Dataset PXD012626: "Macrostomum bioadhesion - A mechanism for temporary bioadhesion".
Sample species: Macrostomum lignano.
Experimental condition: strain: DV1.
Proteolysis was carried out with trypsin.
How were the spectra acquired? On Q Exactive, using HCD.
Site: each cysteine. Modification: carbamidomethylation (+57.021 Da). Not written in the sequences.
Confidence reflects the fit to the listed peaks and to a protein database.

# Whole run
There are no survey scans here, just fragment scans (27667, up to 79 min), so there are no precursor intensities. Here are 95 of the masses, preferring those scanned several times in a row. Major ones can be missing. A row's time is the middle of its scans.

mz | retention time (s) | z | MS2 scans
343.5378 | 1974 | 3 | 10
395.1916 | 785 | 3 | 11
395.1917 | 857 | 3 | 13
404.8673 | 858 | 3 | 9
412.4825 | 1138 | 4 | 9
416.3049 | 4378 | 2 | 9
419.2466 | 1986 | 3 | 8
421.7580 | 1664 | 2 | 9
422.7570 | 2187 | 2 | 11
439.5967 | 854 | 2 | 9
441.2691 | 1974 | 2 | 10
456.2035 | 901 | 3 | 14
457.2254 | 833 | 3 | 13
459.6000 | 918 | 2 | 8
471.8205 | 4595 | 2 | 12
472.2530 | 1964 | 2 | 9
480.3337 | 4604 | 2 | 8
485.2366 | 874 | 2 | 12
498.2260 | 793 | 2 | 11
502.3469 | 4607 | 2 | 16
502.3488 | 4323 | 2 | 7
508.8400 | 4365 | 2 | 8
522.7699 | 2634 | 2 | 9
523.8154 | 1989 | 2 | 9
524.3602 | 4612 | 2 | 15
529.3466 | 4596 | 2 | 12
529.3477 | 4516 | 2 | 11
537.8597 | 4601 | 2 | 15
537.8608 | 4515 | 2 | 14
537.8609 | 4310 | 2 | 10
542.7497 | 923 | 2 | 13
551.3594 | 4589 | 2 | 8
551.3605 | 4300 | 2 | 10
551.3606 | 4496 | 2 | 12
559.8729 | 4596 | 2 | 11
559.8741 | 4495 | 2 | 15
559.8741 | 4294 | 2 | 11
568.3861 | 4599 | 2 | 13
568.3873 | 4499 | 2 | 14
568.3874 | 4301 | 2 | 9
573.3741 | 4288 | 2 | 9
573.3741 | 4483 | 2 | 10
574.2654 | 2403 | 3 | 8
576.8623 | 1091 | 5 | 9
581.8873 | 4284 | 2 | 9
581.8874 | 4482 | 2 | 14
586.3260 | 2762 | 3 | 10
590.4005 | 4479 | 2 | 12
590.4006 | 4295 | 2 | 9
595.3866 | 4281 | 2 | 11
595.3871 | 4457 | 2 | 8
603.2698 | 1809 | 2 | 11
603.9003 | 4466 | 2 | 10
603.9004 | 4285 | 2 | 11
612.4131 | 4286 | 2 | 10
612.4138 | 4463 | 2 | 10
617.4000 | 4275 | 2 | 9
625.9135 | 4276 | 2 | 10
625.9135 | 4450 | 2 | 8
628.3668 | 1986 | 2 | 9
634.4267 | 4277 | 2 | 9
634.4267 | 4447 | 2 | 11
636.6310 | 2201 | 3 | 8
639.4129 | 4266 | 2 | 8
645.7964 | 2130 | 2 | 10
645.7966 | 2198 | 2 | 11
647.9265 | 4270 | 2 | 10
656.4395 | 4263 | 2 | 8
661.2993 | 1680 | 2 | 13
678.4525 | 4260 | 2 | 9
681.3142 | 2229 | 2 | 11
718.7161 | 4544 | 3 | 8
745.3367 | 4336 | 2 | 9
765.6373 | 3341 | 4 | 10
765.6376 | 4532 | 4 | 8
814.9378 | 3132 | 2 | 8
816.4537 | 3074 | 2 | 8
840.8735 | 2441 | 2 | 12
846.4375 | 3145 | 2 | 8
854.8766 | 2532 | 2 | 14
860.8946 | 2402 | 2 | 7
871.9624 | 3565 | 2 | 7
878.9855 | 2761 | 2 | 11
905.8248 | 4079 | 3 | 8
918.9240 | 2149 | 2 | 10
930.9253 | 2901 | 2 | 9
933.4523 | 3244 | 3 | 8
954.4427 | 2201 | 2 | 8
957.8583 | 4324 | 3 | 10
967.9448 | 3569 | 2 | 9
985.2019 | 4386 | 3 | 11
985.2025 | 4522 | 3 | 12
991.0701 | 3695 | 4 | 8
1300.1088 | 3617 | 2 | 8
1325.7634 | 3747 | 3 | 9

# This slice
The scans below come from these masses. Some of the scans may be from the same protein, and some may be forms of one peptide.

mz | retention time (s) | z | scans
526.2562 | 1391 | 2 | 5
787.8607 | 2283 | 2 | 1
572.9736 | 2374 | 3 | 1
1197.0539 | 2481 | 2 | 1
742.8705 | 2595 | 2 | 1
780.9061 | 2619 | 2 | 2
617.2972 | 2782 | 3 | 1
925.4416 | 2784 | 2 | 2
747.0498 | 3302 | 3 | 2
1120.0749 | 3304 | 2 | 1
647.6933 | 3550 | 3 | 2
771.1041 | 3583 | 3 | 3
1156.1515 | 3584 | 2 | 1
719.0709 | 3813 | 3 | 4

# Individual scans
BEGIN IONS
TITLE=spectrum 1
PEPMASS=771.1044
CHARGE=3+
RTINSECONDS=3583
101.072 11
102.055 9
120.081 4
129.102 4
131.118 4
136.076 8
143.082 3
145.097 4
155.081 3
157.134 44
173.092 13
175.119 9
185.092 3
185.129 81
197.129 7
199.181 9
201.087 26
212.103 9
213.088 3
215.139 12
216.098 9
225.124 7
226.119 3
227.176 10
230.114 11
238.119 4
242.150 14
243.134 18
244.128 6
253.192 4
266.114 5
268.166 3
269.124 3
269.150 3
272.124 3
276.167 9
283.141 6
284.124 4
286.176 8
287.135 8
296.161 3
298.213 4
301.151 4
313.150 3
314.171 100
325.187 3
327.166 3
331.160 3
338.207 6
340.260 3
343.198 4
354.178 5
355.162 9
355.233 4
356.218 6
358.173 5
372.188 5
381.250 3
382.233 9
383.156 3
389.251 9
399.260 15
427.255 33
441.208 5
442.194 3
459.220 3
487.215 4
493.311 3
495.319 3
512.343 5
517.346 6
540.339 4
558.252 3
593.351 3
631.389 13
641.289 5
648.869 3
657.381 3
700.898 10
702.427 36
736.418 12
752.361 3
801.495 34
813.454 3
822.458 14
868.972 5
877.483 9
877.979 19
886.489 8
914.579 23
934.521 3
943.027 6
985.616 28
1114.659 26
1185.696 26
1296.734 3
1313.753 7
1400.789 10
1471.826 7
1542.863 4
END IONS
Ions assigned: 314.17 is b3, 185.13 is b2, 157.13 is a2, 702.43 is y6, 801.50 is y7, 427.26 is b4, 985.62 is y9, 1114.66 is y10, 1185.70 is y11, 201.09 is int(AE), 914.58 is y8, 877.98 is y17-NH3^2, 243.13 is int(EL), 399.26 is a4, 242.15 is int(LQ), 822.46 is y16^2, 631.39 is y5, 173.09 is int(TA), 215.14 is int(IT), 736.42 is y14^2, 230.11 is int(QT), 101.07 is imm(Q), 1400.79 is y13, 227.18 is int(LL), 700.90 is y13^2, 175.12 is y1, 877.48 is y17-H2O^2, 102.06 is imm(E), 389.25 is y3, 276.17 is y2, 216.10 is int(SQ), 199.18 is int(LL-CO), 212.10 is int(QT-H2O), 886.49 is y17^2, 286.18 is a3, 287.14 is int(ASQ), 197.13 is int(IT-H2O), 1313.75 is y12, 1471.83 is y14, 225.12 is int(EL-H2O), 244.13 is int(TAA), 943.03 is y18^2, 338.21 is int(ELL-H2O), 517.35 is y4, 283.14 is int(QTA-H2O), 356.22 is int(ELL), 512.34 is a5, 358.17 is int(AASQ), 372.19 is int(QTAA), 301.15 is int(QTA), 355.23 is int(LLQ), 343.20 is int(LQT), 145.10 is int(TA-CO), 540.34 is b5, 1542.86 is y15, 657.38 is y12^2, 272.12 is int(AEA), 325.19 is int(LQT-H2O), 648.87 is y12-NH3^2, 296.16 is b3-H2O, 813.45 is y16-H2O^2, 593.35 is y11^2, 155.08 is int(TA-H2O), 226.12 is int(TAA-H2O), 1296.73 is y12-NH3, 493.31 is y9^2, 331.16 is int(TAAS), 934.52 is y18-NH3^2, 143.08 is int(AA), 269.12 is int(ASQ-H2O)
Putative IDs: {"LAELLQTAASQAEALVANKITR": "99%"}
Source protein: Uncharacterized protein (BOX15_Mlig008774g1, A0A267G2B0)

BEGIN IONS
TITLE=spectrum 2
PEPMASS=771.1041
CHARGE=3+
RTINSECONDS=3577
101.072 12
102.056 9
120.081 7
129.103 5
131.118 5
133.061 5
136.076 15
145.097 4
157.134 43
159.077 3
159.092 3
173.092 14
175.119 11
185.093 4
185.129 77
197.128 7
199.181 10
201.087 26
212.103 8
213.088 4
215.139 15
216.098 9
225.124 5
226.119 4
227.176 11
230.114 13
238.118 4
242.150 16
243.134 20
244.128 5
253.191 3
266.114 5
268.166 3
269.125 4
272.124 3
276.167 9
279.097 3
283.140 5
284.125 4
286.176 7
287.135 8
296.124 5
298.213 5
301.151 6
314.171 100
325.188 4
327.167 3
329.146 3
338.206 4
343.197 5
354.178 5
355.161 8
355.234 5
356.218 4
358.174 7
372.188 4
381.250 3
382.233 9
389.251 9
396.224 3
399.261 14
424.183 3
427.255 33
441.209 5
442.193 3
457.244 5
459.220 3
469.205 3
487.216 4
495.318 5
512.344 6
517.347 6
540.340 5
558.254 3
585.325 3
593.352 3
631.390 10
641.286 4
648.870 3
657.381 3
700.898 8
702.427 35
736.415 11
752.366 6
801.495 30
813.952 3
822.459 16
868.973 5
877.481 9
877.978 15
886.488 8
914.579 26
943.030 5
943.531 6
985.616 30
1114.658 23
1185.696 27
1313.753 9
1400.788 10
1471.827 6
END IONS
Same precursor as scan 1 and at about the same time. Shared peaks include that scan's y12^2, y13, y13^2, y14, y14^2, y16^2, y17^2 and y18^2.
Ions assigned: 314.17 is b3, 185.13 is b2, 157.13 is a2, 702.43 is y6, 427.26 is b4, 801.50 is y7, 985.62 is y9, 1185.70 is y11, 914.58 is y8, 201.09 is int(AE), 1114.66 is y10, 243.13 is int(EL), 822.46 is y16^2, 242.15 is int(LQ), 215.14 is int(IT), 877.98 is y17-NH3^2, 173.09 is int(TA), 399.26 is a4, 230.11 is int(QT), 101.07 is imm(Q), 736.42 is y14^2, 227.18 is int(LL), 175.12 is y1, 631.39 is y5, 199.18 is int(LL-CO), 1400.79 is y13, 216.10 is int(SQ), 877.48 is y17-H2O^2, 102.06 is imm(E), 276.17 is y2, 389.25 is y3, 1313.75 is y12, 886.49 is y17^2, 212.10 is int(QT-H2O), 700.90 is y13^2, 287.14 is int(ASQ), 358.17 is int(AASQ), 286.18 is a3, 197.13 is int(IT-H2O), 943.53 is y18^2 M+1, 512.34 is a5, 301.15 is int(QTA), 1471.83 is y14, 517.35 is y4, 225.12 is int(EL-H2O), 244.13 is int(TAA), 343.20 is int(LQT), 540.34 is b5, 283.14 is int(QTA-H2O), 355.23 is int(LLQ), 943.03 is y18^2, 356.22 is int(ELL), 338.21 is int(ELL-H2O), 226.12 is int(TAA-H2O), 372.19 is int(QTAA), 145.10 is int(TA-CO), 269.13 is int(ASQ-H2O), 325.19 is int(LQT-H2O), 648.87 is y12-NH3^2, 593.35 is y11^2, 813.95 is y16-NH3^2, 329.15 is int(QAE), 657.38 is y12^2, 272.12 is int(AEA), 159.08 is int(AS)
Putative IDs: {"LAELLQTAASQAEALVANKITR": "99%"}
Source protein: Uncharacterized protein (BOX15_Mlig008774g1, A0A267G2B0)

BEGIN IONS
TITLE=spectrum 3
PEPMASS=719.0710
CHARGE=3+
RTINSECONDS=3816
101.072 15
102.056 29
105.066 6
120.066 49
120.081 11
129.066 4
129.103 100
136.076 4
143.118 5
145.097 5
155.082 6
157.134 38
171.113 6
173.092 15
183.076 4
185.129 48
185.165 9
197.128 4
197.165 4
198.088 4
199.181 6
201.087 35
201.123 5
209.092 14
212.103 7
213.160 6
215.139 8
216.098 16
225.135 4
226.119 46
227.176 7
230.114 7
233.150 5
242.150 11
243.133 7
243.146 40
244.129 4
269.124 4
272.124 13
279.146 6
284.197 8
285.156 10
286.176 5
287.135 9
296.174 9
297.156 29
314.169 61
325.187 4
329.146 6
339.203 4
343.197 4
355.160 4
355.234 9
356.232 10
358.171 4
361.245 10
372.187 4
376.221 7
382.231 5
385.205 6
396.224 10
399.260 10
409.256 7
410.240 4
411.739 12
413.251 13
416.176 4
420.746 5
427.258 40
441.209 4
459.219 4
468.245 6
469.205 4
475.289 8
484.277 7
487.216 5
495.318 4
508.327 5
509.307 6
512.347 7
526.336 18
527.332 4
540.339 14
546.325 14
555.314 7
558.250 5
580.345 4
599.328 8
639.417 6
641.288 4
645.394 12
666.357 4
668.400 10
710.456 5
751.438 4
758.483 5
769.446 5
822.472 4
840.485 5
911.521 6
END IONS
Relative to scan 2, the neutral mass is about 156.10 Da lighter. Recurring here: that scan's b2, b3, b4 and b5. Moved by the same mass: that scan's y2 to 120.07 (y1 here), y3 to 233.15 (y2 here), y4 to 361.25 (y3 here), y5 to 475.29 (y4 here), y6 to 546.33 (y5 here).
Ions assigned: 314.17 is b3, 120.07 is y1, 185.13 is b2, 226.12 is int(TAA-H2O), 427.26 is b4, 157.13 is a2, 102.06 is y1-H2O, 101.07 is imm(Q), 546.33 is y5, 540.34 is b5, 272.12 is int(AEA), 413.25 is int(VANK), 645.39 is y6, 668.40 is b6, 361.25 is y3, 399.26 is a4, 356.23 is int(NKI), 285.16 is int(VAN), 287.14 is int(ASQ), 355.23 is int(LLQ), 215.14 is y2-H2O, 475.29 is y4, 284.20 is int(ALV), 212.10 is int(AAS-H2O), 230.11 is int(AAS), 512.35 is a5, 484.28 is int(ELLQ), 911.52 is b9, 329.15 is int(QAE), 758.48 is y7, 769.45 is b7, 286.18 is a3, 233.15 is y2, 840.49 is b8, 751.44 is b7-H2O, 325.19 is int(LQT-H2O), 244.13 is int(TAA), 416.18 is int(SQAE), 269.12 is int(ASQ-H2O), 372.19 is int(QTAA), 822.47 is b8-H2O, 343.20 is int(LQT), 358.17 is int(AASQ)
Putative IDs: {"LAELLQTAASQAEALVANKIT": "99%"}
Source protein: Uncharacterized protein (BOX15_Mlig008774g1, A0A267G2B0)

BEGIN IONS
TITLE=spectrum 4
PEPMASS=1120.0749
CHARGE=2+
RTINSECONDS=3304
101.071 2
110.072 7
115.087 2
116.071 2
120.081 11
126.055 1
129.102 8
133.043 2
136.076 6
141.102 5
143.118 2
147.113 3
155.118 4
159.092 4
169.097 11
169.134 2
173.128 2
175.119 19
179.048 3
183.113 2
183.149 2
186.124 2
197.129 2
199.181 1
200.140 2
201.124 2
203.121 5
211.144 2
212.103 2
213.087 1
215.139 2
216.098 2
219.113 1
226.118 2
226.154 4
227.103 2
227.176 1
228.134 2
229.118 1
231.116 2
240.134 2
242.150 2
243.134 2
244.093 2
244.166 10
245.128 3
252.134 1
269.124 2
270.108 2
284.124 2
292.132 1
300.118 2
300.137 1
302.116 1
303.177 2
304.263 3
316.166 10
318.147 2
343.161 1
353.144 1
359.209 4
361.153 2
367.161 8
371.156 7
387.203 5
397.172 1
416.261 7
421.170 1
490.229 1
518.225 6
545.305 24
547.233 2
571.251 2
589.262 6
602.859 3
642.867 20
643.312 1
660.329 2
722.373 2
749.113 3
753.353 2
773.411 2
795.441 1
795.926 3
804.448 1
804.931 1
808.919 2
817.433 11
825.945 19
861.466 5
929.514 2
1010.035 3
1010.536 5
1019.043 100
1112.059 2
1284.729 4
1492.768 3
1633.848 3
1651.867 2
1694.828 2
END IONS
Ions assigned: 1019.04 is y18^2, 545.31 is y4, 642.87 is y10^2, 825.95 is y14^2, 175.12 is y1, 817.43 is y14-NH3^2, 120.08 is imm(F), 169.10 is int(PA), 316.17 is int(PAF), 367.16 is int(PPGD), 371.16 is b4, 416.26 is y3, 589.26 is b6, 518.23 is b5, 861.47 is y15^2, 1010.54 is y18-NH3^2, 387.20 is int(PAFA), 141.10 is int(PA-CO), 1284.73 is y10, 1010.04 is y18-H2O^2, 1633.85 is y14-NH3, 929.51 is y7, 300.12 is b3, 101.07 is imm(Q), 242.15 is int(LQ), 201.12 is int(DL-CO), 773.41 is y6, 571.25 is b6-H2O, 284.12 is int(DPA), 303.18 is y2, 660.33 is y5, 270.11 is int(PGD), 215.14 is int(LE-CO), 243.13 is int(LE), 1694.83 is b16, 227.18 is int(LL), 343.16 is a4, 229.12 is int(DL), 252.13 is int(PPG), 199.18 is int(LL-CO), 353.14 is b4-H2O, 219.11 is int(AF), 490.23 is a5, 213.09 is int(DP)
Putative IDs: {"SDPAFAPPGDLLERLDELQR": "99%"}
Source protein: Uncharacterized protein (BOX15_Mlig008774g1, A0A267G2B0)

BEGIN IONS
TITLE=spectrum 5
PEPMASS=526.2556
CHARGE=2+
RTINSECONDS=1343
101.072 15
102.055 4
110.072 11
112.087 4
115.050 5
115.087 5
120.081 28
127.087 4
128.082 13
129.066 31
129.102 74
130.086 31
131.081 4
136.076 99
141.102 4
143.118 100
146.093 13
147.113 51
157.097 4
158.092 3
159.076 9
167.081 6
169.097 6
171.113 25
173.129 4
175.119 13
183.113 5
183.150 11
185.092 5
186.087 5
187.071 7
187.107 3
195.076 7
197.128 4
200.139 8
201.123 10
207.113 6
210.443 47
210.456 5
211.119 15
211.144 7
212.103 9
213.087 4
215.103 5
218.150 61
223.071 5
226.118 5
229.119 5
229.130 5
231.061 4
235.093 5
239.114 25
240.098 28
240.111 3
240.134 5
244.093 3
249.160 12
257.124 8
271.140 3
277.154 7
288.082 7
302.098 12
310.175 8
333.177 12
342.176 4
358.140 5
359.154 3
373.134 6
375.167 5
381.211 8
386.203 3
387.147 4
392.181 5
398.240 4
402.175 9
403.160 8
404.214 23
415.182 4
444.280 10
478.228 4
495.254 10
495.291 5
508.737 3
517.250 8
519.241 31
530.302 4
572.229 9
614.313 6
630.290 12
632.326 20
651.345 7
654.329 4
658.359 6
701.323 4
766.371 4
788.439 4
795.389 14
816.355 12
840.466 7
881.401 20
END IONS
Ions assigned: 136.08 is imm(Y), 129.10 is y1-H2O, 218.15 is y2, 147.11 is y1, 519.24 is y5, 130.09 is y1-NH3, 240.10 is b2-NH3, 239.11 is b2-H2O, 404.21 is y4, 632.33 is y6, 101.07 is a1, 795.39 is y7, 816.36 is b7-H2O, 302.10 is int(DAD), 333.18 is y3, 630.29 is b5-H2O, 201.12 is y2-NH3, 402.18 is b3-H2O, 200.14 is y2-H2O, 517.25 is precursor-H2O^2, 257.12 is b2, 403.16 is b3-NH3, 373.13 is int(DADA), 614.31 is y6-H2O, 229.13 is a2, 392.18 is int(YLD), 701.32 is b6-H2O, 415.18 is int(LDAD), 386.20 is y4-H2O
Putative IDs: {"QQYLDADAK": "99%"}
Source protein: Uncharacterized protein (BOX15_Mlig008774g1, A0A267G2B0)

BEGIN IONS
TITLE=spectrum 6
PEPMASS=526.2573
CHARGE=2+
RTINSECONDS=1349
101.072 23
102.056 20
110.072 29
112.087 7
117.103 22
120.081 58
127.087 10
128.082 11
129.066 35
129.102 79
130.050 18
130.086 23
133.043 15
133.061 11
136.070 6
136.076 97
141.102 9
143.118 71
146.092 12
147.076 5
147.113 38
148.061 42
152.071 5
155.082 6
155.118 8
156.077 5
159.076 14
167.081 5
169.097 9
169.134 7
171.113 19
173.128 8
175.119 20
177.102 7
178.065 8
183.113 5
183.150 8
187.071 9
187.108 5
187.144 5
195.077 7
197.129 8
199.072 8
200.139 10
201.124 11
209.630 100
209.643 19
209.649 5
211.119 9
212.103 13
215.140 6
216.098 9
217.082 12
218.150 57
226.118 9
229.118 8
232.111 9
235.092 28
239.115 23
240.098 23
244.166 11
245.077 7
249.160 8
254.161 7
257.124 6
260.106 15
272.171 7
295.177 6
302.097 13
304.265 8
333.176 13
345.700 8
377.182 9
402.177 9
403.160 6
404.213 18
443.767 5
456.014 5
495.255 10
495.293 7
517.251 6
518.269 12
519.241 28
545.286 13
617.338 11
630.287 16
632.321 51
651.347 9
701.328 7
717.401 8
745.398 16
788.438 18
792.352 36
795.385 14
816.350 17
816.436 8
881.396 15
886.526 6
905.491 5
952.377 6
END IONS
Same precursor as scan 5 and at about the same time. Shared peaks include that scan's b2, y1, y2, y3, y4, y5, y6 and y7.
Ions assigned: 136.08 is imm(Y), 129.10 is y1-H2O, 218.15 is y2, 632.32 is y6, 147.11 is y1, 519.24 is y5, 240.10 is b2-NH3, 101.07 is a1, 239.12 is b2-H2O, 130.09 is y1-NH3, 404.21 is y4, 816.35 is b7-H2O, 630.29 is b5-H2O, 795.39 is y7, 333.18 is y3, 302.10 is int(DAD), 201.12 is y2-NH3, 200.14 is y2-H2O, 402.18 is b3-H2O, 701.33 is b6-H2O, 403.16 is b3-NH3, 257.12 is b2, 517.25 is precursor-H2O^2
Putative IDs: {"QQYLDADAK": "99%"}
Source protein: Uncharacterized protein (BOX15_Mlig008774g1, A0A267G2B0)

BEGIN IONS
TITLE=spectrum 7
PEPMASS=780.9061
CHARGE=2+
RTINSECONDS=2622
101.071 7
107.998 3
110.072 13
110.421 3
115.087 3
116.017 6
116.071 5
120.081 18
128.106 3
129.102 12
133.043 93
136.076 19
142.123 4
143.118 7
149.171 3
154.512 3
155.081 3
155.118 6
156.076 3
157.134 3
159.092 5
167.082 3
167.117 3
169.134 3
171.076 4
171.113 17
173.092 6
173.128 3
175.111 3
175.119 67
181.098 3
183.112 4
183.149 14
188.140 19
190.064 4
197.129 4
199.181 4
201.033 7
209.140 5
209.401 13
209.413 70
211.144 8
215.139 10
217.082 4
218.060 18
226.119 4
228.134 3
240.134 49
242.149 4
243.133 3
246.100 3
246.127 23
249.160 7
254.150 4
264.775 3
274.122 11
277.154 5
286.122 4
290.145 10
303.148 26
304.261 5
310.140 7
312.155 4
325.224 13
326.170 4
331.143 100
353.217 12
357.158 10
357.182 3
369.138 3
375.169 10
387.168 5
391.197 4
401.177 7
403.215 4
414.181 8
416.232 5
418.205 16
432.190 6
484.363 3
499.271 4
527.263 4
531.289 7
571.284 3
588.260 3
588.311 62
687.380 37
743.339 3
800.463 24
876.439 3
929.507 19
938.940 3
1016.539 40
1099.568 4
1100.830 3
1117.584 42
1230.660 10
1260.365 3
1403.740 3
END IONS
Ions assigned: 331.14 is b3, 133.04 is imm(C(cam)), 175.12 is y1, 588.31 is y5, 1117.58 is y10, 1016.54 is y9, 687.38 is y6, 303.15 is a3, 800.46 is y7, 246.13 is int(CL-CO), 929.51 is y8, 218.06 is int(GC), 171.11 is b2, 418.21 is y3, 274.12 is int(CL), 1230.66 is y11, 215.14 is int(LT), 290.15 is y2, 357.16 is int(CLT-H2O), 375.17 is int(CLT), 531.29 is y4, 143.12 is a2, 101.07 is imm(Q), 401.18 is y3-NH3, 432.19 is int(GCLT), 1099.57 is y10-H2O, 527.26 is b5-H2O, 242.15 is int(LQ), 217.08 is int(SE), 190.06 is int(GC-CO), 197.13 is int(LT-H2O), 743.34 is b7-H2O, 243.13 is int(EI), 571.28 is y5-NH3
Putative IDs: {"LGCLTSEIVGLQDR": "99%"}
Source protein: Uncharacterized protein (BOX15_Mlig008774g1, A0A267G2B0)

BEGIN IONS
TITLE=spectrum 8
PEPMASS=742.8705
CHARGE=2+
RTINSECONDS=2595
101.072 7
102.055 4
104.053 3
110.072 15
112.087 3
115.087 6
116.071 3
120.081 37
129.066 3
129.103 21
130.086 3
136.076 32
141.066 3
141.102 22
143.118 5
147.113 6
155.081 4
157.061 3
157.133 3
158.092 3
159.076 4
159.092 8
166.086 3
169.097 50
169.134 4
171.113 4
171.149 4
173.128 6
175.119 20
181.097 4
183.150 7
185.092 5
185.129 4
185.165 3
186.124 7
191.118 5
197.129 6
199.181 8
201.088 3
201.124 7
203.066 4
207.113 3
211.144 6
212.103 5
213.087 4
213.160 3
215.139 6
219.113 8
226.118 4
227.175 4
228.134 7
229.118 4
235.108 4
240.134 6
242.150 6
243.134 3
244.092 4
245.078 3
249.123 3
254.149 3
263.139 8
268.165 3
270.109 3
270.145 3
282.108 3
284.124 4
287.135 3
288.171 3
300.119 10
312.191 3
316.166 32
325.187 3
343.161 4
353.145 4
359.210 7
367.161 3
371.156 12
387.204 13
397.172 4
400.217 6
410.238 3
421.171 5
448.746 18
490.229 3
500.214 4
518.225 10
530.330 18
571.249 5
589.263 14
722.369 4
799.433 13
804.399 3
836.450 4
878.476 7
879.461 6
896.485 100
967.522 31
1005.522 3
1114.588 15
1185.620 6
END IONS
Compared with scan 4, this peptide measures about 754.41 Da lighter. Shared peaks include that scan's b3, b4, b5, b6 and y1. Shifted by that mass, divided by the ion's charge: scan 4's y10 to 530.33 (y4 here), y14^2 to 448.75 (y8^2 here).
Ions assigned: 896.49 is y8, 169.10 is int(PA), 120.08 is imm(F), 316.17 is int(PAF), 967.52 is y9, 141.10 is int(PA-CO), 175.12 is y1, 530.33 is y4, 448.75 is y8^2, 1114.59 is y10, 589.26 is b6, 387.20 is int(PAFA), 799.43 is y7, 371.16 is b4, 300.12 is b3, 518.23 is b5, 199.18 is int(LL-CO), 219.11 is int(AF), 201.12 is int(DL-CO), 878.48 is y8-H2O, 879.46 is y8-NH3, 1185.62 is y11, 400.22 is y7^2, 215.14 is int(LE-CO), 191.12 is int(AF-CO), 185.09 is int(DP-CO), 571.25 is b6-H2O, 203.07 is b2, 227.18 is int(LL), 155.08 is int(PG), 353.15 is b4-H2O, 343.16 is a4, 229.12 is int(DL), 284.12 is int(DPA), 102.06 is imm(E), 500.21 is b5-H2O, 213.09 is int(DP), 367.16 is int(PPGD), 490.23 is a5, 287.14 is y2-NH3, 158.09 is y1-NH3, 243.13 is int(LE), 112.09 is imm(R-NH3), 282.11 is b3-H2O, 270.11 is int(PGD)
Putative IDs: {"SDPAFAPPGDLLER": "99%"}
Source protein: Uncharacterized protein (BOX15_Mlig008774g1, A0A267G2B0)

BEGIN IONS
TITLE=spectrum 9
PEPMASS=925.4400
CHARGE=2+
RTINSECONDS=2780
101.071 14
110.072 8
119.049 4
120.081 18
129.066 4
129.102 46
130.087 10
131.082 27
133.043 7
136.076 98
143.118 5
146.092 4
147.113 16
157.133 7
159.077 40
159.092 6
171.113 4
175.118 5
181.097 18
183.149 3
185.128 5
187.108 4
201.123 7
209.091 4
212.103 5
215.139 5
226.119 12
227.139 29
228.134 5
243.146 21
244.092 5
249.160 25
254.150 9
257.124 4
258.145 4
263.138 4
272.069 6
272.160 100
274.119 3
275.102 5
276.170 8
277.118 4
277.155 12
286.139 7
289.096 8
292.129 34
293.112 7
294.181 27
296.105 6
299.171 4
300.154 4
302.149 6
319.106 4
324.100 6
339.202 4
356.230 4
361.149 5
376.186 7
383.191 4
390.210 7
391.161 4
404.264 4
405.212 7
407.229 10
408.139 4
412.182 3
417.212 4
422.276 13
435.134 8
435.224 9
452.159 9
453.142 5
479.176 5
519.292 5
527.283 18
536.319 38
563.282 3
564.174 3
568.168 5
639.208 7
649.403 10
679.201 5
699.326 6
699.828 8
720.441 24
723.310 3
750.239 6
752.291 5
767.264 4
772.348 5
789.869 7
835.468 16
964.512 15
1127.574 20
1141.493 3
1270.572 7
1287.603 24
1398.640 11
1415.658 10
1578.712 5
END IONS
Ions assigned: 272.16 is b3, 136.08 is imm(Y), 129.10 is y1-H2O, 159.08 is b2, 536.32 is y4, 292.13 is int(YQ), 294.18 is y2, 131.08 is a2, 1287.60 is y10, 720.44 is y6, 243.15 is int(NK), 1127.57 is y9, 120.08 is imm(F), 835.47 is y7, 147.11 is y1, 964.51 is y8, 101.07 is imm(Q), 422.28 is y3, 277.16 is y2-NH3, 1398.64 is y11-NH3, 407.23 is a4, 130.09 is y1-NH3, 649.40 is y5, 1415.66 is y11, 435.22 is b4, 452.16 is int(YQC), 254.15 is b3-H2O, 699.83 is y11-NH3^2, 276.17 is y2-H2O, 289.10 is int(QC), 435.13 is int(CYE-H2O), 789.87 is y12^2, 293.11 is int(YE), 1270.57 is y10-NH3, 405.21 is int(LYQ), 157.13 is int(AL-CO), 133.04 is imm(C(cam)), 699.33 is y11-H2O^2, 324.10 is int(CY), 296.11 is int(CY-CO), 479.18 is int(YEDA), 568.17 is int(CYED), 519.29 is y4-NH3, 275.10 is int(YE-H2O), 185.13 is int(AL), 453.14 is int(CYE), 228.13 is int(IN), 408.14 is int(YED), 404.26 is y3-H2O, 299.17 is int(AIN), 300.15 is int(DAI), 356.23 is int(INK), 417.21 is b4-H2O, 563.28 is b5, 723.31 is b6
Putative IDs: {"SALYQCYEDAINKFK": "99%"}
Source protein: Uncharacterized protein (BOX15_Mlig008774g1, A0A267G2B0)

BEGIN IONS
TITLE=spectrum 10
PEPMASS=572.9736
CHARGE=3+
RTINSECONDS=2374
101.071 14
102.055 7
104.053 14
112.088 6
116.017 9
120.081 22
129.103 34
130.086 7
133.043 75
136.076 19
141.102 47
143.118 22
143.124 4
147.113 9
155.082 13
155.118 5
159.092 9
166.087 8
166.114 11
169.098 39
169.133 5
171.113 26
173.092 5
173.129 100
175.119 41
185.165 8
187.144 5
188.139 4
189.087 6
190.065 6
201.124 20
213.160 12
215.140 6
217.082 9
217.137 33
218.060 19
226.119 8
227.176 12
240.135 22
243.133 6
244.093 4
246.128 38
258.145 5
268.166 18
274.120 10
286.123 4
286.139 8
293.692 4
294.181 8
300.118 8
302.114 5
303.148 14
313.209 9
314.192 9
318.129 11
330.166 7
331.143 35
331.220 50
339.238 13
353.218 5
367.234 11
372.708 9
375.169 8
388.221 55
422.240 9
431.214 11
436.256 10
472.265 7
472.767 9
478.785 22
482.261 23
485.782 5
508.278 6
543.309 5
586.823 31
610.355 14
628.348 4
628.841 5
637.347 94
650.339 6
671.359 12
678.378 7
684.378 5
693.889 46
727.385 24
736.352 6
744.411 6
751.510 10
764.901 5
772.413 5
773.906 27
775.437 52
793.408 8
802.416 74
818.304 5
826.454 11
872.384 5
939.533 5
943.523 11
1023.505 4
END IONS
Compared with scan 7, the neutral mass is about 156.10 Da heavier. The peaks in common include that scan's b2, b3 and y1. Shifted by that mass: scan 7's y5 to 744.41 (y6 here).
Ions assigned: 637.35 is y11^2, 133.04 is imm(C(cam)), 802.42 is y14^2, 331.22 is y2, 693.89 is y12^2, 175.12 is y1, 331.14 is b3, 586.82 is y10^2, 773.91 is y13^2, 171.11 is b2, 727.39 is y6-NH3, 478.79 is y8^2, 143.12 is a2, 101.07 is imm(Q), 303.15 is a3, 826.45 is y7-NH3, 166.11 is y2^2, 318.13 is int(TSE), 431.21 is int(LTSE), 313.21 is y2-H2O, 372.71 is y6^2, 422.24 is y7^2, 314.19 is y2-NH3, 793.41 is y14-H2O^2, 375.17 is int(CLT), 300.12 is int(TSE-H2O), 330.17 is int(SEI), 102.06 is imm(E), 744.41 is y6, 112.09 is imm(R-NH3), 764.90 is y13-H2O^2, 543.31 is y9^2, 939.53 is y8-NH3, 628.35 is y11-H2O^2
Putative IDs: {"LGCLTSEIVGLQDRR": "99%"}
Source protein: Uncharacterized protein (BOX15_Mlig008774g1, A0A267G2B0)

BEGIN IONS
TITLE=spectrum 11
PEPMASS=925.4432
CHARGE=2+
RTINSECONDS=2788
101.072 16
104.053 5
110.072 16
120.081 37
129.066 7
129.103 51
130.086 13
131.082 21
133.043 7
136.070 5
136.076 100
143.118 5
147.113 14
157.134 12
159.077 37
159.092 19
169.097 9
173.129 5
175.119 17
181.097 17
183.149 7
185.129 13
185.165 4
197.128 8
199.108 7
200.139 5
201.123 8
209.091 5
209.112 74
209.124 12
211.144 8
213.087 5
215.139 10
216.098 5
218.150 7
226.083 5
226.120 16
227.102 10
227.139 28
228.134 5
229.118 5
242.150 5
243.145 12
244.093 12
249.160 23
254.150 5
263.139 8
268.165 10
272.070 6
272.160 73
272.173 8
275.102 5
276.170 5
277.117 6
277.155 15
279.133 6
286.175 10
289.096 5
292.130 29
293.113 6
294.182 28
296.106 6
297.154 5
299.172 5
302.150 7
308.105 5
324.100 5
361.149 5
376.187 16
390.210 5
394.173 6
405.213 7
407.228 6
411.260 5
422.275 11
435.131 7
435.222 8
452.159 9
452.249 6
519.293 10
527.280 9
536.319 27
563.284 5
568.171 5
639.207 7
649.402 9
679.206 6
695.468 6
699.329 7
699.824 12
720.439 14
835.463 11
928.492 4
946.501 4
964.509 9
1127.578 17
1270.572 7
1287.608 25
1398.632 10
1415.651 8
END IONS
The same precursor as scan 9 and at about the same time. The peaks in common include scan 9's y4, y5, y6, y7, y8, y9, y10 and y11.
Ions assigned: 136.08 is imm(Y), 272.16 is b3, 129.10 is y1-H2O, 120.08 is imm(F), 159.08 is b2, 292.13 is int(YQ), 294.18 is y2, 536.32 is y4, 1287.61 is y10, 131.08 is a2, 1127.58 is y9, 101.07 is imm(Q), 277.16 is y2-NH3, 147.11 is y1, 720.44 is y6, 185.13 is int(AL), 130.09 is y1-NH3, 243.15 is int(NK), 699.82 is y11-NH3^2, 157.13 is int(AL-CO), 422.28 is y3, 835.46 is y7, 1398.63 is y11-NH3, 519.29 is y4-NH3, 649.40 is y5, 452.16 is int(YQC), 964.51 is y8, 435.22 is b4, 1415.65 is y11, 133.04 is imm(C(cam)), 699.33 is y11-H2O^2, 405.21 is int(LYQ), 1270.57 is y10-NH3, 293.11 is int(YE), 296.11 is int(CY-CO), 407.23 is a4, 568.17 is int(CYED), 275.10 is int(YE-H2O), 276.17 is y2-H2O, 289.10 is int(QC), 254.15 is b3-H2O, 324.10 is int(CY), 200.14 is int(IN-CO), 390.21 is int(NKF), 563.28 is b5, 299.17 is int(AIN), 228.13 is int(IN), 946.50 is y8-H2O
Putative IDs: {"SALYQCYEDAINKFK": "99%"}
Source protein: Uncharacterized protein (BOX15_Mlig008774g1, A0A267G2B0)

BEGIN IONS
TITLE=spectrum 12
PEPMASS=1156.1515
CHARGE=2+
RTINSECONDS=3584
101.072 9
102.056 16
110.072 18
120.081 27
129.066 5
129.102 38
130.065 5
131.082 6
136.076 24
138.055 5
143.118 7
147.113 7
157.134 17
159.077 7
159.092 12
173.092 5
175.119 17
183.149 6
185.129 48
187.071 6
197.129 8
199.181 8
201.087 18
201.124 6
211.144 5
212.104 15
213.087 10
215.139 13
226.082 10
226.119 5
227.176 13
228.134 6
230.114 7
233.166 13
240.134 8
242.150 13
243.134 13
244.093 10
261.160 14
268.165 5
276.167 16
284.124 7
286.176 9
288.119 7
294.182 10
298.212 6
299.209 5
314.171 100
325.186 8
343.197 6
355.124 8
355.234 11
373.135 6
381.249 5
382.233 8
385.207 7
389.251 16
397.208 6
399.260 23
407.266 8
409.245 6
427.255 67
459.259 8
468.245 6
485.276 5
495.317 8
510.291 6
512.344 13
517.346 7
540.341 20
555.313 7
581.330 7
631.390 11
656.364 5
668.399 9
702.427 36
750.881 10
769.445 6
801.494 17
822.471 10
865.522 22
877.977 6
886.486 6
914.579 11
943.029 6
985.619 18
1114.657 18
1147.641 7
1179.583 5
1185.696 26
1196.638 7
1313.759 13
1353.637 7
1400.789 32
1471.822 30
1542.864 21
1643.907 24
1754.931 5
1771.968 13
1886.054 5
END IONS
The same neutral mass as scan 2, at another charge and at about the same time. Recurring here: scan 2's y9, y10, y11, y12, y13, y14, y17^2 and y18^2.
Ions assigned: 314.17 is b3, 427.26 is b4, 185.13 is b2, 702.43 is y6, 1400.79 is y13, 1471.82 is y14, 1185.70 is y11, 1643.91 is y16, 399.26 is a4, 1542.86 is y15, 540.34 is b5, 1114.66 is y10, 985.62 is y9, 201.09 is int(AE), 175.12 is y1, 157.13 is a2, 801.49 is y7, 102.06 is imm(E), 389.25 is y3, 276.17 is y2, 212.10 is int(QT-H2O), 1313.76 is y12, 1771.97 is y17, 242.15 is int(LQ), 215.14 is int(IT), 512.34 is a5, 227.18 is int(LL), 243.13 is int(EL), 914.58 is y8, 631.39 is y5, 355.23 is int(LLQ), 101.07 is imm(Q), 668.40 is b6, 286.18 is a3, 199.18 is int(LL-CO), 325.19 is int(LQT-H2O), 197.13 is int(IT-H2O), 159.08 is int(AS), 517.35 is y4, 1147.64 is precursor-NH3^2, 385.21 is int(AEAL), 230.11 is int(QT), 943.03 is y18^2, 343.20 is int(LQT), 409.25 is b4-H2O, 131.08 is int(AS-CO), 886.49 is y17^2, 769.45 is b7, 877.98 is y17-NH3^2, 1754.93 is y17-NH3, 173.09 is int(TA)
Putative IDs: {"LAELLQTAASQAEALVANKITR": "99%"}
Source protein: Uncharacterized protein (BOX15_Mlig008774g1, A0A267G2B0)

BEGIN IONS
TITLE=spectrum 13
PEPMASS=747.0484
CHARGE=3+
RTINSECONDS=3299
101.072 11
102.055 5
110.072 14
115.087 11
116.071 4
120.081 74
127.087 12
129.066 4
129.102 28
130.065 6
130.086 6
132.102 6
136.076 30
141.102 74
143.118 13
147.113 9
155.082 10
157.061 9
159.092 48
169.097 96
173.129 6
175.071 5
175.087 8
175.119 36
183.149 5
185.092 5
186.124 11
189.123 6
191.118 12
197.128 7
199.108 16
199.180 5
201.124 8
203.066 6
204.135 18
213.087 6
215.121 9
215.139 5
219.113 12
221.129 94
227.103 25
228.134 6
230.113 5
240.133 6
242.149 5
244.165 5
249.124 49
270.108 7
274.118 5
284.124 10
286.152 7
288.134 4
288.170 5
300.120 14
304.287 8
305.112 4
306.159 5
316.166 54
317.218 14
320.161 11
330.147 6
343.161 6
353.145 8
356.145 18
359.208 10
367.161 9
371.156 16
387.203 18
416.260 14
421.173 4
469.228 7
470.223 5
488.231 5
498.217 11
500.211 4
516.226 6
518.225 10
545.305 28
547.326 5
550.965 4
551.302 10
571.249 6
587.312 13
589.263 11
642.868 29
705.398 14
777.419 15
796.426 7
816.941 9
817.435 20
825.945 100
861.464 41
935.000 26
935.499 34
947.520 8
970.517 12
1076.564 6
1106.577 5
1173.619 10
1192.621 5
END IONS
Same neutral mass as scan 4, in a different charge state and at about the same time. The peaks in common include scan 4's b5, b6, y1, y3, y4, y10^2, y14^2 and y15^2.
Ions assigned: 825.95 is y14^2, 120.08 is imm(F), 316.17 is int(PAF), 861.46 is y15^2, 175.12 is y1, 935.50 is y16^2 M+1, 642.87 is y10^2, 545.31 is y4, 935.00 is y16^2, 817.44 is y14-NH3^2, 387.20 is int(PAFA), 371.16 is b4, 777.42 is y13^2, 416.26 is y3, 300.12 is b3, 970.52 is y17^2, 589.26 is b6, 101.07 is imm(Q), 518.23 is b5, 284.12 is int(DPA), 367.16 is int(PPGD), 816.94 is y14-H2O^2, 353.15 is b4-H2O, 286.15 is y2-NH3, 270.11 is int(PGD), 203.07 is b2, 571.25 is b6-H2O, 1076.56 is y19^2, 343.16 is a4, 102.06 is imm(E), 175.07 is a2, 500.21 is b5-H2O
Putative IDs: {"SDPAFAPPGDLLERLDELQR": "99%"}
Source protein: Uncharacterized protein (BOX15_Mlig008774g1, A0A267G2B0)
Likely co-fragmented peptide: TFAPEEISAMVLGK/2 at m/z 746.89, with 147.11 is y1, 204.14 is y2, 249.12 is b2, 317.22 is y3, 320.16 is b3, 547.33 is y5, 705.40 is y7, 947.52 is y9, 1173.62 is y11

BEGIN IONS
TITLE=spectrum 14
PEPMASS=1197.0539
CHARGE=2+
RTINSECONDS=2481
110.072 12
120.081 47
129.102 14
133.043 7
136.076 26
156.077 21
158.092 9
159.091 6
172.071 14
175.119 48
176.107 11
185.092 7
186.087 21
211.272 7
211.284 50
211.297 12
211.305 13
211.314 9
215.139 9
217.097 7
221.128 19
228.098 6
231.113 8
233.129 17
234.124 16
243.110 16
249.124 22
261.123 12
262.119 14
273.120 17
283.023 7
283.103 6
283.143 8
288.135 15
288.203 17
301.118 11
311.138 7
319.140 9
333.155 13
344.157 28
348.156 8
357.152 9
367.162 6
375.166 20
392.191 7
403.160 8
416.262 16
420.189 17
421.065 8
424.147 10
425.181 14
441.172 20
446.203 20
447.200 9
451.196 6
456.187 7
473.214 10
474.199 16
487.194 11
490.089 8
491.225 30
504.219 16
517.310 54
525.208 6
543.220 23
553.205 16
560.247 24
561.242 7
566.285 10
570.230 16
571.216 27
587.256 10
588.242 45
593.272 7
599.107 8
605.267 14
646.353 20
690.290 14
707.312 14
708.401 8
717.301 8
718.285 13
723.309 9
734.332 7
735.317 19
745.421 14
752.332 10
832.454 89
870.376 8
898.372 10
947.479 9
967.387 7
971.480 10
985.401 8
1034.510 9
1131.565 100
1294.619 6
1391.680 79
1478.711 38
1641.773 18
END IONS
Ions assigned: 1131.57 is y10, 832.45 is y7, 1391.68 is y12, 517.31 is y4, 175.12 is y1, 120.08 is imm(F), 588.24 is b6-NH3, 1478.71 is y13, 491.23 is b5, 344.16 is int(TGNA), 136.08 is imm(Y), 249.12 is b2, 186.09 is int(NA), 646.35 is y5, 221.13 is a2, 735.32 is b7-NH3, 1641.77 is y14, 288.20 is y2, 273.12 is int(TGN), 420.19 is b4, 233.13 is int(PY-CO), 243.11 is int(GNA), 416.26 is y3, 234.12 is int(NF-CO), 474.20 is b5-NH3, 288.14 is b3-H2O, 605.27 is b6, 172.07 is int(GN), 262.12 is int(NF), 745.42 is y6, 425.18 is int(NFY), 333.16 is int(ANF), 261.12 is int(PY), 898.37 is b8-NH3, 566.29 is y10^2, 473.21 is b5-H2O, 587.26 is b6-H2O, 752.33 is b7, 447.20 is int(NANF), 1034.51 is y9, 158.09 is y1-NH3, 947.48 is y8, 357.15 is int(GNAN), 231.11 is b2-H2O, 348.16 is int(YSP), 283.14 is int(FY-CO), 403.16 is b4-NH3, 985.40 is b9-NH3, 311.14 is int(FY), 734.33 is b7-H2O, 185.09 is int(SP), 392.19 is a4, 1294.62 is y11
Putative IDs: {"FTGNANFYSPYPSDSVETQIR": "99%"}
Source protein: Uncharacterized protein (BOX15_Mlig008774g1, A0A267G2B0)

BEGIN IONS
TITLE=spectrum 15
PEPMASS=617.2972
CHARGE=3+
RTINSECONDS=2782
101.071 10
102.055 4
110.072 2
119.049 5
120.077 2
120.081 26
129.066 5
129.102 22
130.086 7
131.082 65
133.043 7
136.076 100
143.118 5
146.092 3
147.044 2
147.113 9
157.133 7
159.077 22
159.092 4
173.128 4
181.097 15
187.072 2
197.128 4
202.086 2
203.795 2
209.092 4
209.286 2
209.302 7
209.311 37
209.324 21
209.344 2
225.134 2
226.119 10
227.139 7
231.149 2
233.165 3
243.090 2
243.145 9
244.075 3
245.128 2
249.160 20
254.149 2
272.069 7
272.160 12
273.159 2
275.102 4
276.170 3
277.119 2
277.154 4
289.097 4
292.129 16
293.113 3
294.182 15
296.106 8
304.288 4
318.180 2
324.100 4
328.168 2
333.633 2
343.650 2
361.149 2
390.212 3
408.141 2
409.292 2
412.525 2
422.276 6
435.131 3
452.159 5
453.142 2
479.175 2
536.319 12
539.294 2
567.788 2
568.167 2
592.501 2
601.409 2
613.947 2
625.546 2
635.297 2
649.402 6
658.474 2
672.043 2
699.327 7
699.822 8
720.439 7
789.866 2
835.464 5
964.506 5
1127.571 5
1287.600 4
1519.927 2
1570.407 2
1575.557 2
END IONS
The same neutral mass as scan 11, at another charge and at about the same time. The peaks in common include scan 11's y3, y4, y5, y6, y7, y8, y9 and y10.
Ions assigned: 136.08 is imm(Y), 131.08 is a2, 120.08 is imm(F), 129.10 is y1-H2O, 159.08 is b2, 292.13 is int(YQ), 294.18 is y2, 536.32 is y4, 272.16 is b3, 101.07 is imm(Q), 243.15 is int(NK), 147.11 is y1, 296.11 is int(CY-CO), 699.82 is y11-NH3^2, 720.44 is y6, 699.33 is y11-H2O^2, 133.04 is imm(C(cam)), 130.09 is y1-NH3, 649.40 is y5, 422.28 is y3, 835.46 is y7, 964.51 is y8, 452.16 is int(YQC), 1127.57 is y9, 102.06 is imm(E), 289.10 is int(QC), 277.15 is y2-NH3, 275.10 is int(YE-H2O), 1287.60 is y10, 324.10 is int(CY), 390.21 is int(NKF), 276.17 is y2-H2O, 293.11 is int(YE), 435.13 is int(CYE-H2O), 789.87 is y12^2, 479.18 is int(YEDA), 408.14 is int(YED), 635.30 is y10-H2O^2, 453.14 is int(CYE), 254.15 is b3-H2O, 568.17 is int(CYED), 187.07 is int(DA)
Putative IDs: {"SALYQCYEDAINKFK": "99%"}
Source protein: Uncharacterized protein (BOX15_Mlig008774g1, A0A267G2B0)

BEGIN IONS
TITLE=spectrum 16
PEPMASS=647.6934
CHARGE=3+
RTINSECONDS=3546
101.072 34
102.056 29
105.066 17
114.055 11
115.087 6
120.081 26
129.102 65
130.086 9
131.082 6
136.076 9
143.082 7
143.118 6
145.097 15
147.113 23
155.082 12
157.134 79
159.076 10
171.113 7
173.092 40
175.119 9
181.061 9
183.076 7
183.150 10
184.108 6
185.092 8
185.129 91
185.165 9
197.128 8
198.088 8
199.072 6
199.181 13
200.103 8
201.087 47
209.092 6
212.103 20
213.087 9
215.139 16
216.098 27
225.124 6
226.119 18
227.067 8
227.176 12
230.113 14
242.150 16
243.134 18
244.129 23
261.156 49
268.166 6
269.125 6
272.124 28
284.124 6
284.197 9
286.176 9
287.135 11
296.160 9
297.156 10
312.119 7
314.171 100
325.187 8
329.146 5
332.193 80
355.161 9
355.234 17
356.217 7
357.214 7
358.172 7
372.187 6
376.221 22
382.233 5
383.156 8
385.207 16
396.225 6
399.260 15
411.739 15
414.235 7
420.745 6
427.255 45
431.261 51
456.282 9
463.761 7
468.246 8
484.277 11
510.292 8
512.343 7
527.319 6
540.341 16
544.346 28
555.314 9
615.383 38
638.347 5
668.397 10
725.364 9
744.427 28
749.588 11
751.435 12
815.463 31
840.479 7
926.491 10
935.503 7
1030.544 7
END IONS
Compared with scan 3, this peptide measures about 214.13 Da lighter. The peaks in common include that scan's b2, b3, b4, b5, b6 and b8. Shifted by that mass: scan 3's y3 to 147.11 (y1 here), y4 to 261.16 (y2 here), y5 to 332.19 (y3 here), y6 to 431.26 (y4 here), y7 to 544.35 (y5 here).
Ions assigned: 314.17 is b3, 185.13 is b2, 332.19 is y3, 157.13 is a2, 129.10 is y1-H2O, 431.26 is y4, 261.16 is y2, 201.09 is int(AE), 427.26 is b4, 173.09 is int(TA), 615.38 is y6, 101.07 is imm(Q), 815.46 is y8, 102.06 is imm(E), 544.35 is y5, 744.43 is y7, 272.12 is int(AEA), 216.10 is int(SQ), 147.11 is y1, 244.13 is y2-NH3, 212.10 is int(QT-H2O), 243.13 is int(EL), 355.23 is int(LLQ), 385.21 is int(AEAL), 540.34 is b5, 242.15 is int(LQ), 215.14 is int(EL-CO), 145.10 is int(TA-CO), 399.26 is a4, 230.11 is int(QT), 199.18 is int(LL-CO), 751.44 is b7-H2O, 155.08 is int(TA-H2O), 227.18 is int(LL), 484.28 is int(ELLQ), 287.14 is int(ASQ), 668.40 is b6, 159.08 is int(AS), 926.49 is y9-NH3, 130.09 is y1-NH3, 456.28 is int(LLQT), 296.16 is b3-H2O, 284.20 is int(ALV), 286.18 is a3, 198.09 is int(SQ-H2O), 200.10 is int(QA), 414.24 is y4-NH3, 356.22 is int(ELL), 143.08 is int(AA), 358.17 is int(AASQ), 512.34 is a5, 171.11 is int(VA), 840.48 is b8, 183.08 is int(AE-H2O), 1030.54 is y10, 131.08 is y2^2, 225.12 is int(EL-H2O), 372.19 is int(QTAA), 269.13 is int(ASQ-H2O), 115.09 is int(AA-CO), 527.32 is y5-NH3, 143.12 is int(VA-CO), 329.15 is int(QAE)
Putative IDs: {"LAELLQTAASQAEALVANK": "99%"}
Source protein: Uncharacterized protein (BOX15_Mlig008774g1, A0A267G2B0)

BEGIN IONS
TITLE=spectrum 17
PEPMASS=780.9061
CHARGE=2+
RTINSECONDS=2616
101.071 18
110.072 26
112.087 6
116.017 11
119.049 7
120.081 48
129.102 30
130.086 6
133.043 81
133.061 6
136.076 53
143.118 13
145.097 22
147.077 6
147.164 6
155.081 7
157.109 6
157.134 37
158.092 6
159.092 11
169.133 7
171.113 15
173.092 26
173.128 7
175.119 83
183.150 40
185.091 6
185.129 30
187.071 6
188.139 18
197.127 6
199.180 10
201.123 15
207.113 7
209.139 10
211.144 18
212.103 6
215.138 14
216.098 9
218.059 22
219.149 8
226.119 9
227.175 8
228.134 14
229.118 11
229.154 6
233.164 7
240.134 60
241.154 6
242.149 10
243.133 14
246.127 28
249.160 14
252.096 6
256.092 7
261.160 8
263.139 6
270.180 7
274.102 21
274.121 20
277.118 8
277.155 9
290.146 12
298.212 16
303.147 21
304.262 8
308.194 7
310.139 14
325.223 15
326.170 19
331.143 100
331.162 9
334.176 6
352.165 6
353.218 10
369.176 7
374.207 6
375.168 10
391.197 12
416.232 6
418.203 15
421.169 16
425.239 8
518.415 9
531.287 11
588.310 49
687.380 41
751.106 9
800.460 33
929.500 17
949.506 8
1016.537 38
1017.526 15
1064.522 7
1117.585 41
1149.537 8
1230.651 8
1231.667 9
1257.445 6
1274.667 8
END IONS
The same precursor as scan 7 and at about the same time. Shared peaks include scan 7's y3, y4, y5, y6, y7, y8, y9 and y10.
Ions assigned: 331.14 is b3, 175.12 is y1, 133.04 is imm(C(cam)), 588.31 is y5, 687.38 is y6, 1117.59 is y10, 1016.54 is y9, 800.46 is y7, 303.15 is a3, 101.07 is imm(Q), 929.50 is y8, 171.11 is b2, 418.20 is y3, 143.12 is a2, 290.15 is y2, 531.29 is y4, 375.17 is int(CLT), 270.18 is int(IVG), 157.11 is y1-H2O, 158.09 is y1-NH3, 112.09 is imm(R-NH3)
Putative IDs: {"LGCLTSEIVGLQDR": "99%"}
Source protein: Uncharacterized protein (BOX15_Mlig008774g1, A0A267G2B0)

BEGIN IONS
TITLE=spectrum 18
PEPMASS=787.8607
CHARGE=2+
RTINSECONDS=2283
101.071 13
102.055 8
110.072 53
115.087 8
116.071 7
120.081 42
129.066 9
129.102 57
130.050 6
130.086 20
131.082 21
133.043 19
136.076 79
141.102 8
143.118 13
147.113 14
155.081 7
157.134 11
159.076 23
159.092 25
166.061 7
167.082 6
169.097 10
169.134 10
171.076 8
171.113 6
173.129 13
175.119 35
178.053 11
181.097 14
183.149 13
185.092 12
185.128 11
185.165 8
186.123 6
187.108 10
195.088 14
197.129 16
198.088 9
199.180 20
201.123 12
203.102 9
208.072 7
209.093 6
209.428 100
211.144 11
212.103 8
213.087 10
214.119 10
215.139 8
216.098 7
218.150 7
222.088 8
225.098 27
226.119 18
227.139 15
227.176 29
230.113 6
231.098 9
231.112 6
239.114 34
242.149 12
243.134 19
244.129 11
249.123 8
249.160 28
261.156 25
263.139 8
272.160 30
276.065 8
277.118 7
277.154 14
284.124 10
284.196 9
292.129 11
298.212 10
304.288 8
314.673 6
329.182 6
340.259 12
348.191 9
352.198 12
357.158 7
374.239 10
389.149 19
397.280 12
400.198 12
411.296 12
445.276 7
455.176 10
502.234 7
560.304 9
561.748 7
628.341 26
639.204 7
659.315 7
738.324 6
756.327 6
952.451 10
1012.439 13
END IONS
Against scan 9, the neutral mass is about 275.16 Da lighter. Shared peaks include scan 9's b2, b3 and y1. Moved by the same mass: that scan's y4 to 261.16 (y2 here), y5 to 374.24 (y3 here), y6 to 445.28 (y4 here), y7 to 560.30 (y5 here), y10 to 1012.44 (y8 here).
Ions assigned: 136.08 is imm(Y), 129.10 is y1-H2O, 272.16 is b3, 261.16 is y2, 159.08 is b2, 131.08 is a2, 130.09 is y1-NH3, 133.04 is imm(C(cam)), 147.11 is y1, 101.07 is imm(Q), 1012.44 is y8, 244.13 is y2-NH3, 374.24 is y3, 560.30 is y5, 102.06 is imm(E), 445.28 is y4, 561.75 is y9-H2O^2
Putative IDs: {"SALYQCYEDAINK": "99%"}
Source protein: Uncharacterized protein (BOX15_Mlig008774g1, A0A267G2B0)

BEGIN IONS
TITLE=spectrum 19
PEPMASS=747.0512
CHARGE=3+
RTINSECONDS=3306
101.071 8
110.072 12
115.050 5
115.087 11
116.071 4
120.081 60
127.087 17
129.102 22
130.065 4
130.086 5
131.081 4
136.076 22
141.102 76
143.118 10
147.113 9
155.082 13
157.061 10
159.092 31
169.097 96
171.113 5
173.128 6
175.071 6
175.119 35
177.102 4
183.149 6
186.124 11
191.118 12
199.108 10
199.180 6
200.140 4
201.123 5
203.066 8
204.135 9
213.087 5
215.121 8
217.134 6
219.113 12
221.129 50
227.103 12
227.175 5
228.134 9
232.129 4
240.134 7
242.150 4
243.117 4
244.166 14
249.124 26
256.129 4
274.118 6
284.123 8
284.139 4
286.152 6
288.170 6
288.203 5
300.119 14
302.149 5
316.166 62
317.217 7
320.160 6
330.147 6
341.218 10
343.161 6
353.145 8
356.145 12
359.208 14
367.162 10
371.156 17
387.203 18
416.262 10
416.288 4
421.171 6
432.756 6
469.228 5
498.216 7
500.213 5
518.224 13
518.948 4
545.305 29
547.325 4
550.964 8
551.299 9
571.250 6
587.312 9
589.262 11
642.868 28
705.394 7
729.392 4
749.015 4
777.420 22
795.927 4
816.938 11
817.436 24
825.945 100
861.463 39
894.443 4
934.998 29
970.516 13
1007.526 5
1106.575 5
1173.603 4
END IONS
The same neutral mass as scan 4, at another charge and at about the same time. Shared peaks include that scan's b5, b6, y1, y3, y4, y10^2, y14^2 and y15^2.
Ions assigned: 825.95 is y14^2, 316.17 is int(PAF), 120.08 is imm(F), 861.46 is y15^2, 175.12 is y1, 545.31 is y4, 935.00 is y16^2, 642.87 is y10^2, 817.44 is y14-NH3^2, 777.42 is y13^2, 387.20 is int(PAFA), 371.16 is b4, 300.12 is b3, 518.22 is b5, 970.52 is y17^2, 816.94 is y14-H2O^2, 589.26 is b6, 367.16 is int(PPGD), 416.26 is y3, 284.12 is int(DPA), 353.15 is b4-H2O, 101.07 is imm(Q), 203.07 is b2, 175.07 is a2, 343.16 is a4, 286.15 is y2-NH3, 571.25 is b6-H2O, 500.21 is b5-H2O
Putative IDs: {"SDPAFAPPGDLLERLDELQR": "99%"}
Source protein: Uncharacterized protein (BOX15_Mlig008774g1, A0A267G2B0)
Likely co-fragmented peptide: TFAPEEISAMVLGK/2 at m/z 746.89, with 147.11 is y1, 204.14 is y2, 249.12 is b2, 317.22 is y3, 320.16 is b3, 416.29 is y4, 547.33 is y5, 705.39 is y7

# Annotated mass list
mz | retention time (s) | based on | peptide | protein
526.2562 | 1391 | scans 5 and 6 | QQYLDADAK | Uncharacterized protein (A0A267G2B0)
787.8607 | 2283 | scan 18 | SALYQCYEDAINK | Uncharacterized protein (A0A267G2B0)
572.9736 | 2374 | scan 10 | LGCLTSEIVGLQDRR | Uncharacterized protein (A0A267G2B0)
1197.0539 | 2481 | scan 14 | FTGNANFYSPYPSDSVETQIR | Uncharacterized protein (A0A267G2B0)
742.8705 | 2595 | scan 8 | SDPAFAPPGDLLER | Uncharacterized protein (A0A267G2B0)
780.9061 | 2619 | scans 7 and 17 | LGCLTSEIVGLQDR | Uncharacterized protein (A0A267G2B0)
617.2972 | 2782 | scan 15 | SALYQCYEDAINKFK | Uncharacterized protein (A0A267G2B0)
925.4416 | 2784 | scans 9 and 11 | SALYQCYEDAINKFK | Uncharacterized protein (A0A267G2B0)
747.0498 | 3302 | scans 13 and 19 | SDPAFAPPGDLLERLDELQR | Uncharacterized protein (A0A267G2B0)
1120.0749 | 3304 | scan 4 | SDPAFAPPGDLLERLDELQR | Uncharacterized protein (A0A267G2B0)
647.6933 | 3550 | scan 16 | LAELLQTAASQAEALVANK | Uncharacterized protein (A0A267G2B0)
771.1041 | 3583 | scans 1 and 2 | LAELLQTAASQAEALVANKITR | Uncharacterized protein (A0A267G2B0)
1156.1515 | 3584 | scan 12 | LAELLQTAASQAEALVANKITR | Uncharacterized protein (A0A267G2B0)
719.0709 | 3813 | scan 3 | LAELLQTAASQAEALVANKIT | Uncharacterized protein (A0A267G2B0)

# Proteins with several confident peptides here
- Scans 1, 2, 3, 4, 5, 6, 7, 8, 9, 10, 11, 12, 13, 14, 15, 16, 17, 18 and 19: 11 peptides of Uncharacterized protein (BOX15_Mlig008774g1, A0A267G2B0). These scans cover residues 133-153, 451-480, 515-534 and 539-569 of its 588 residues.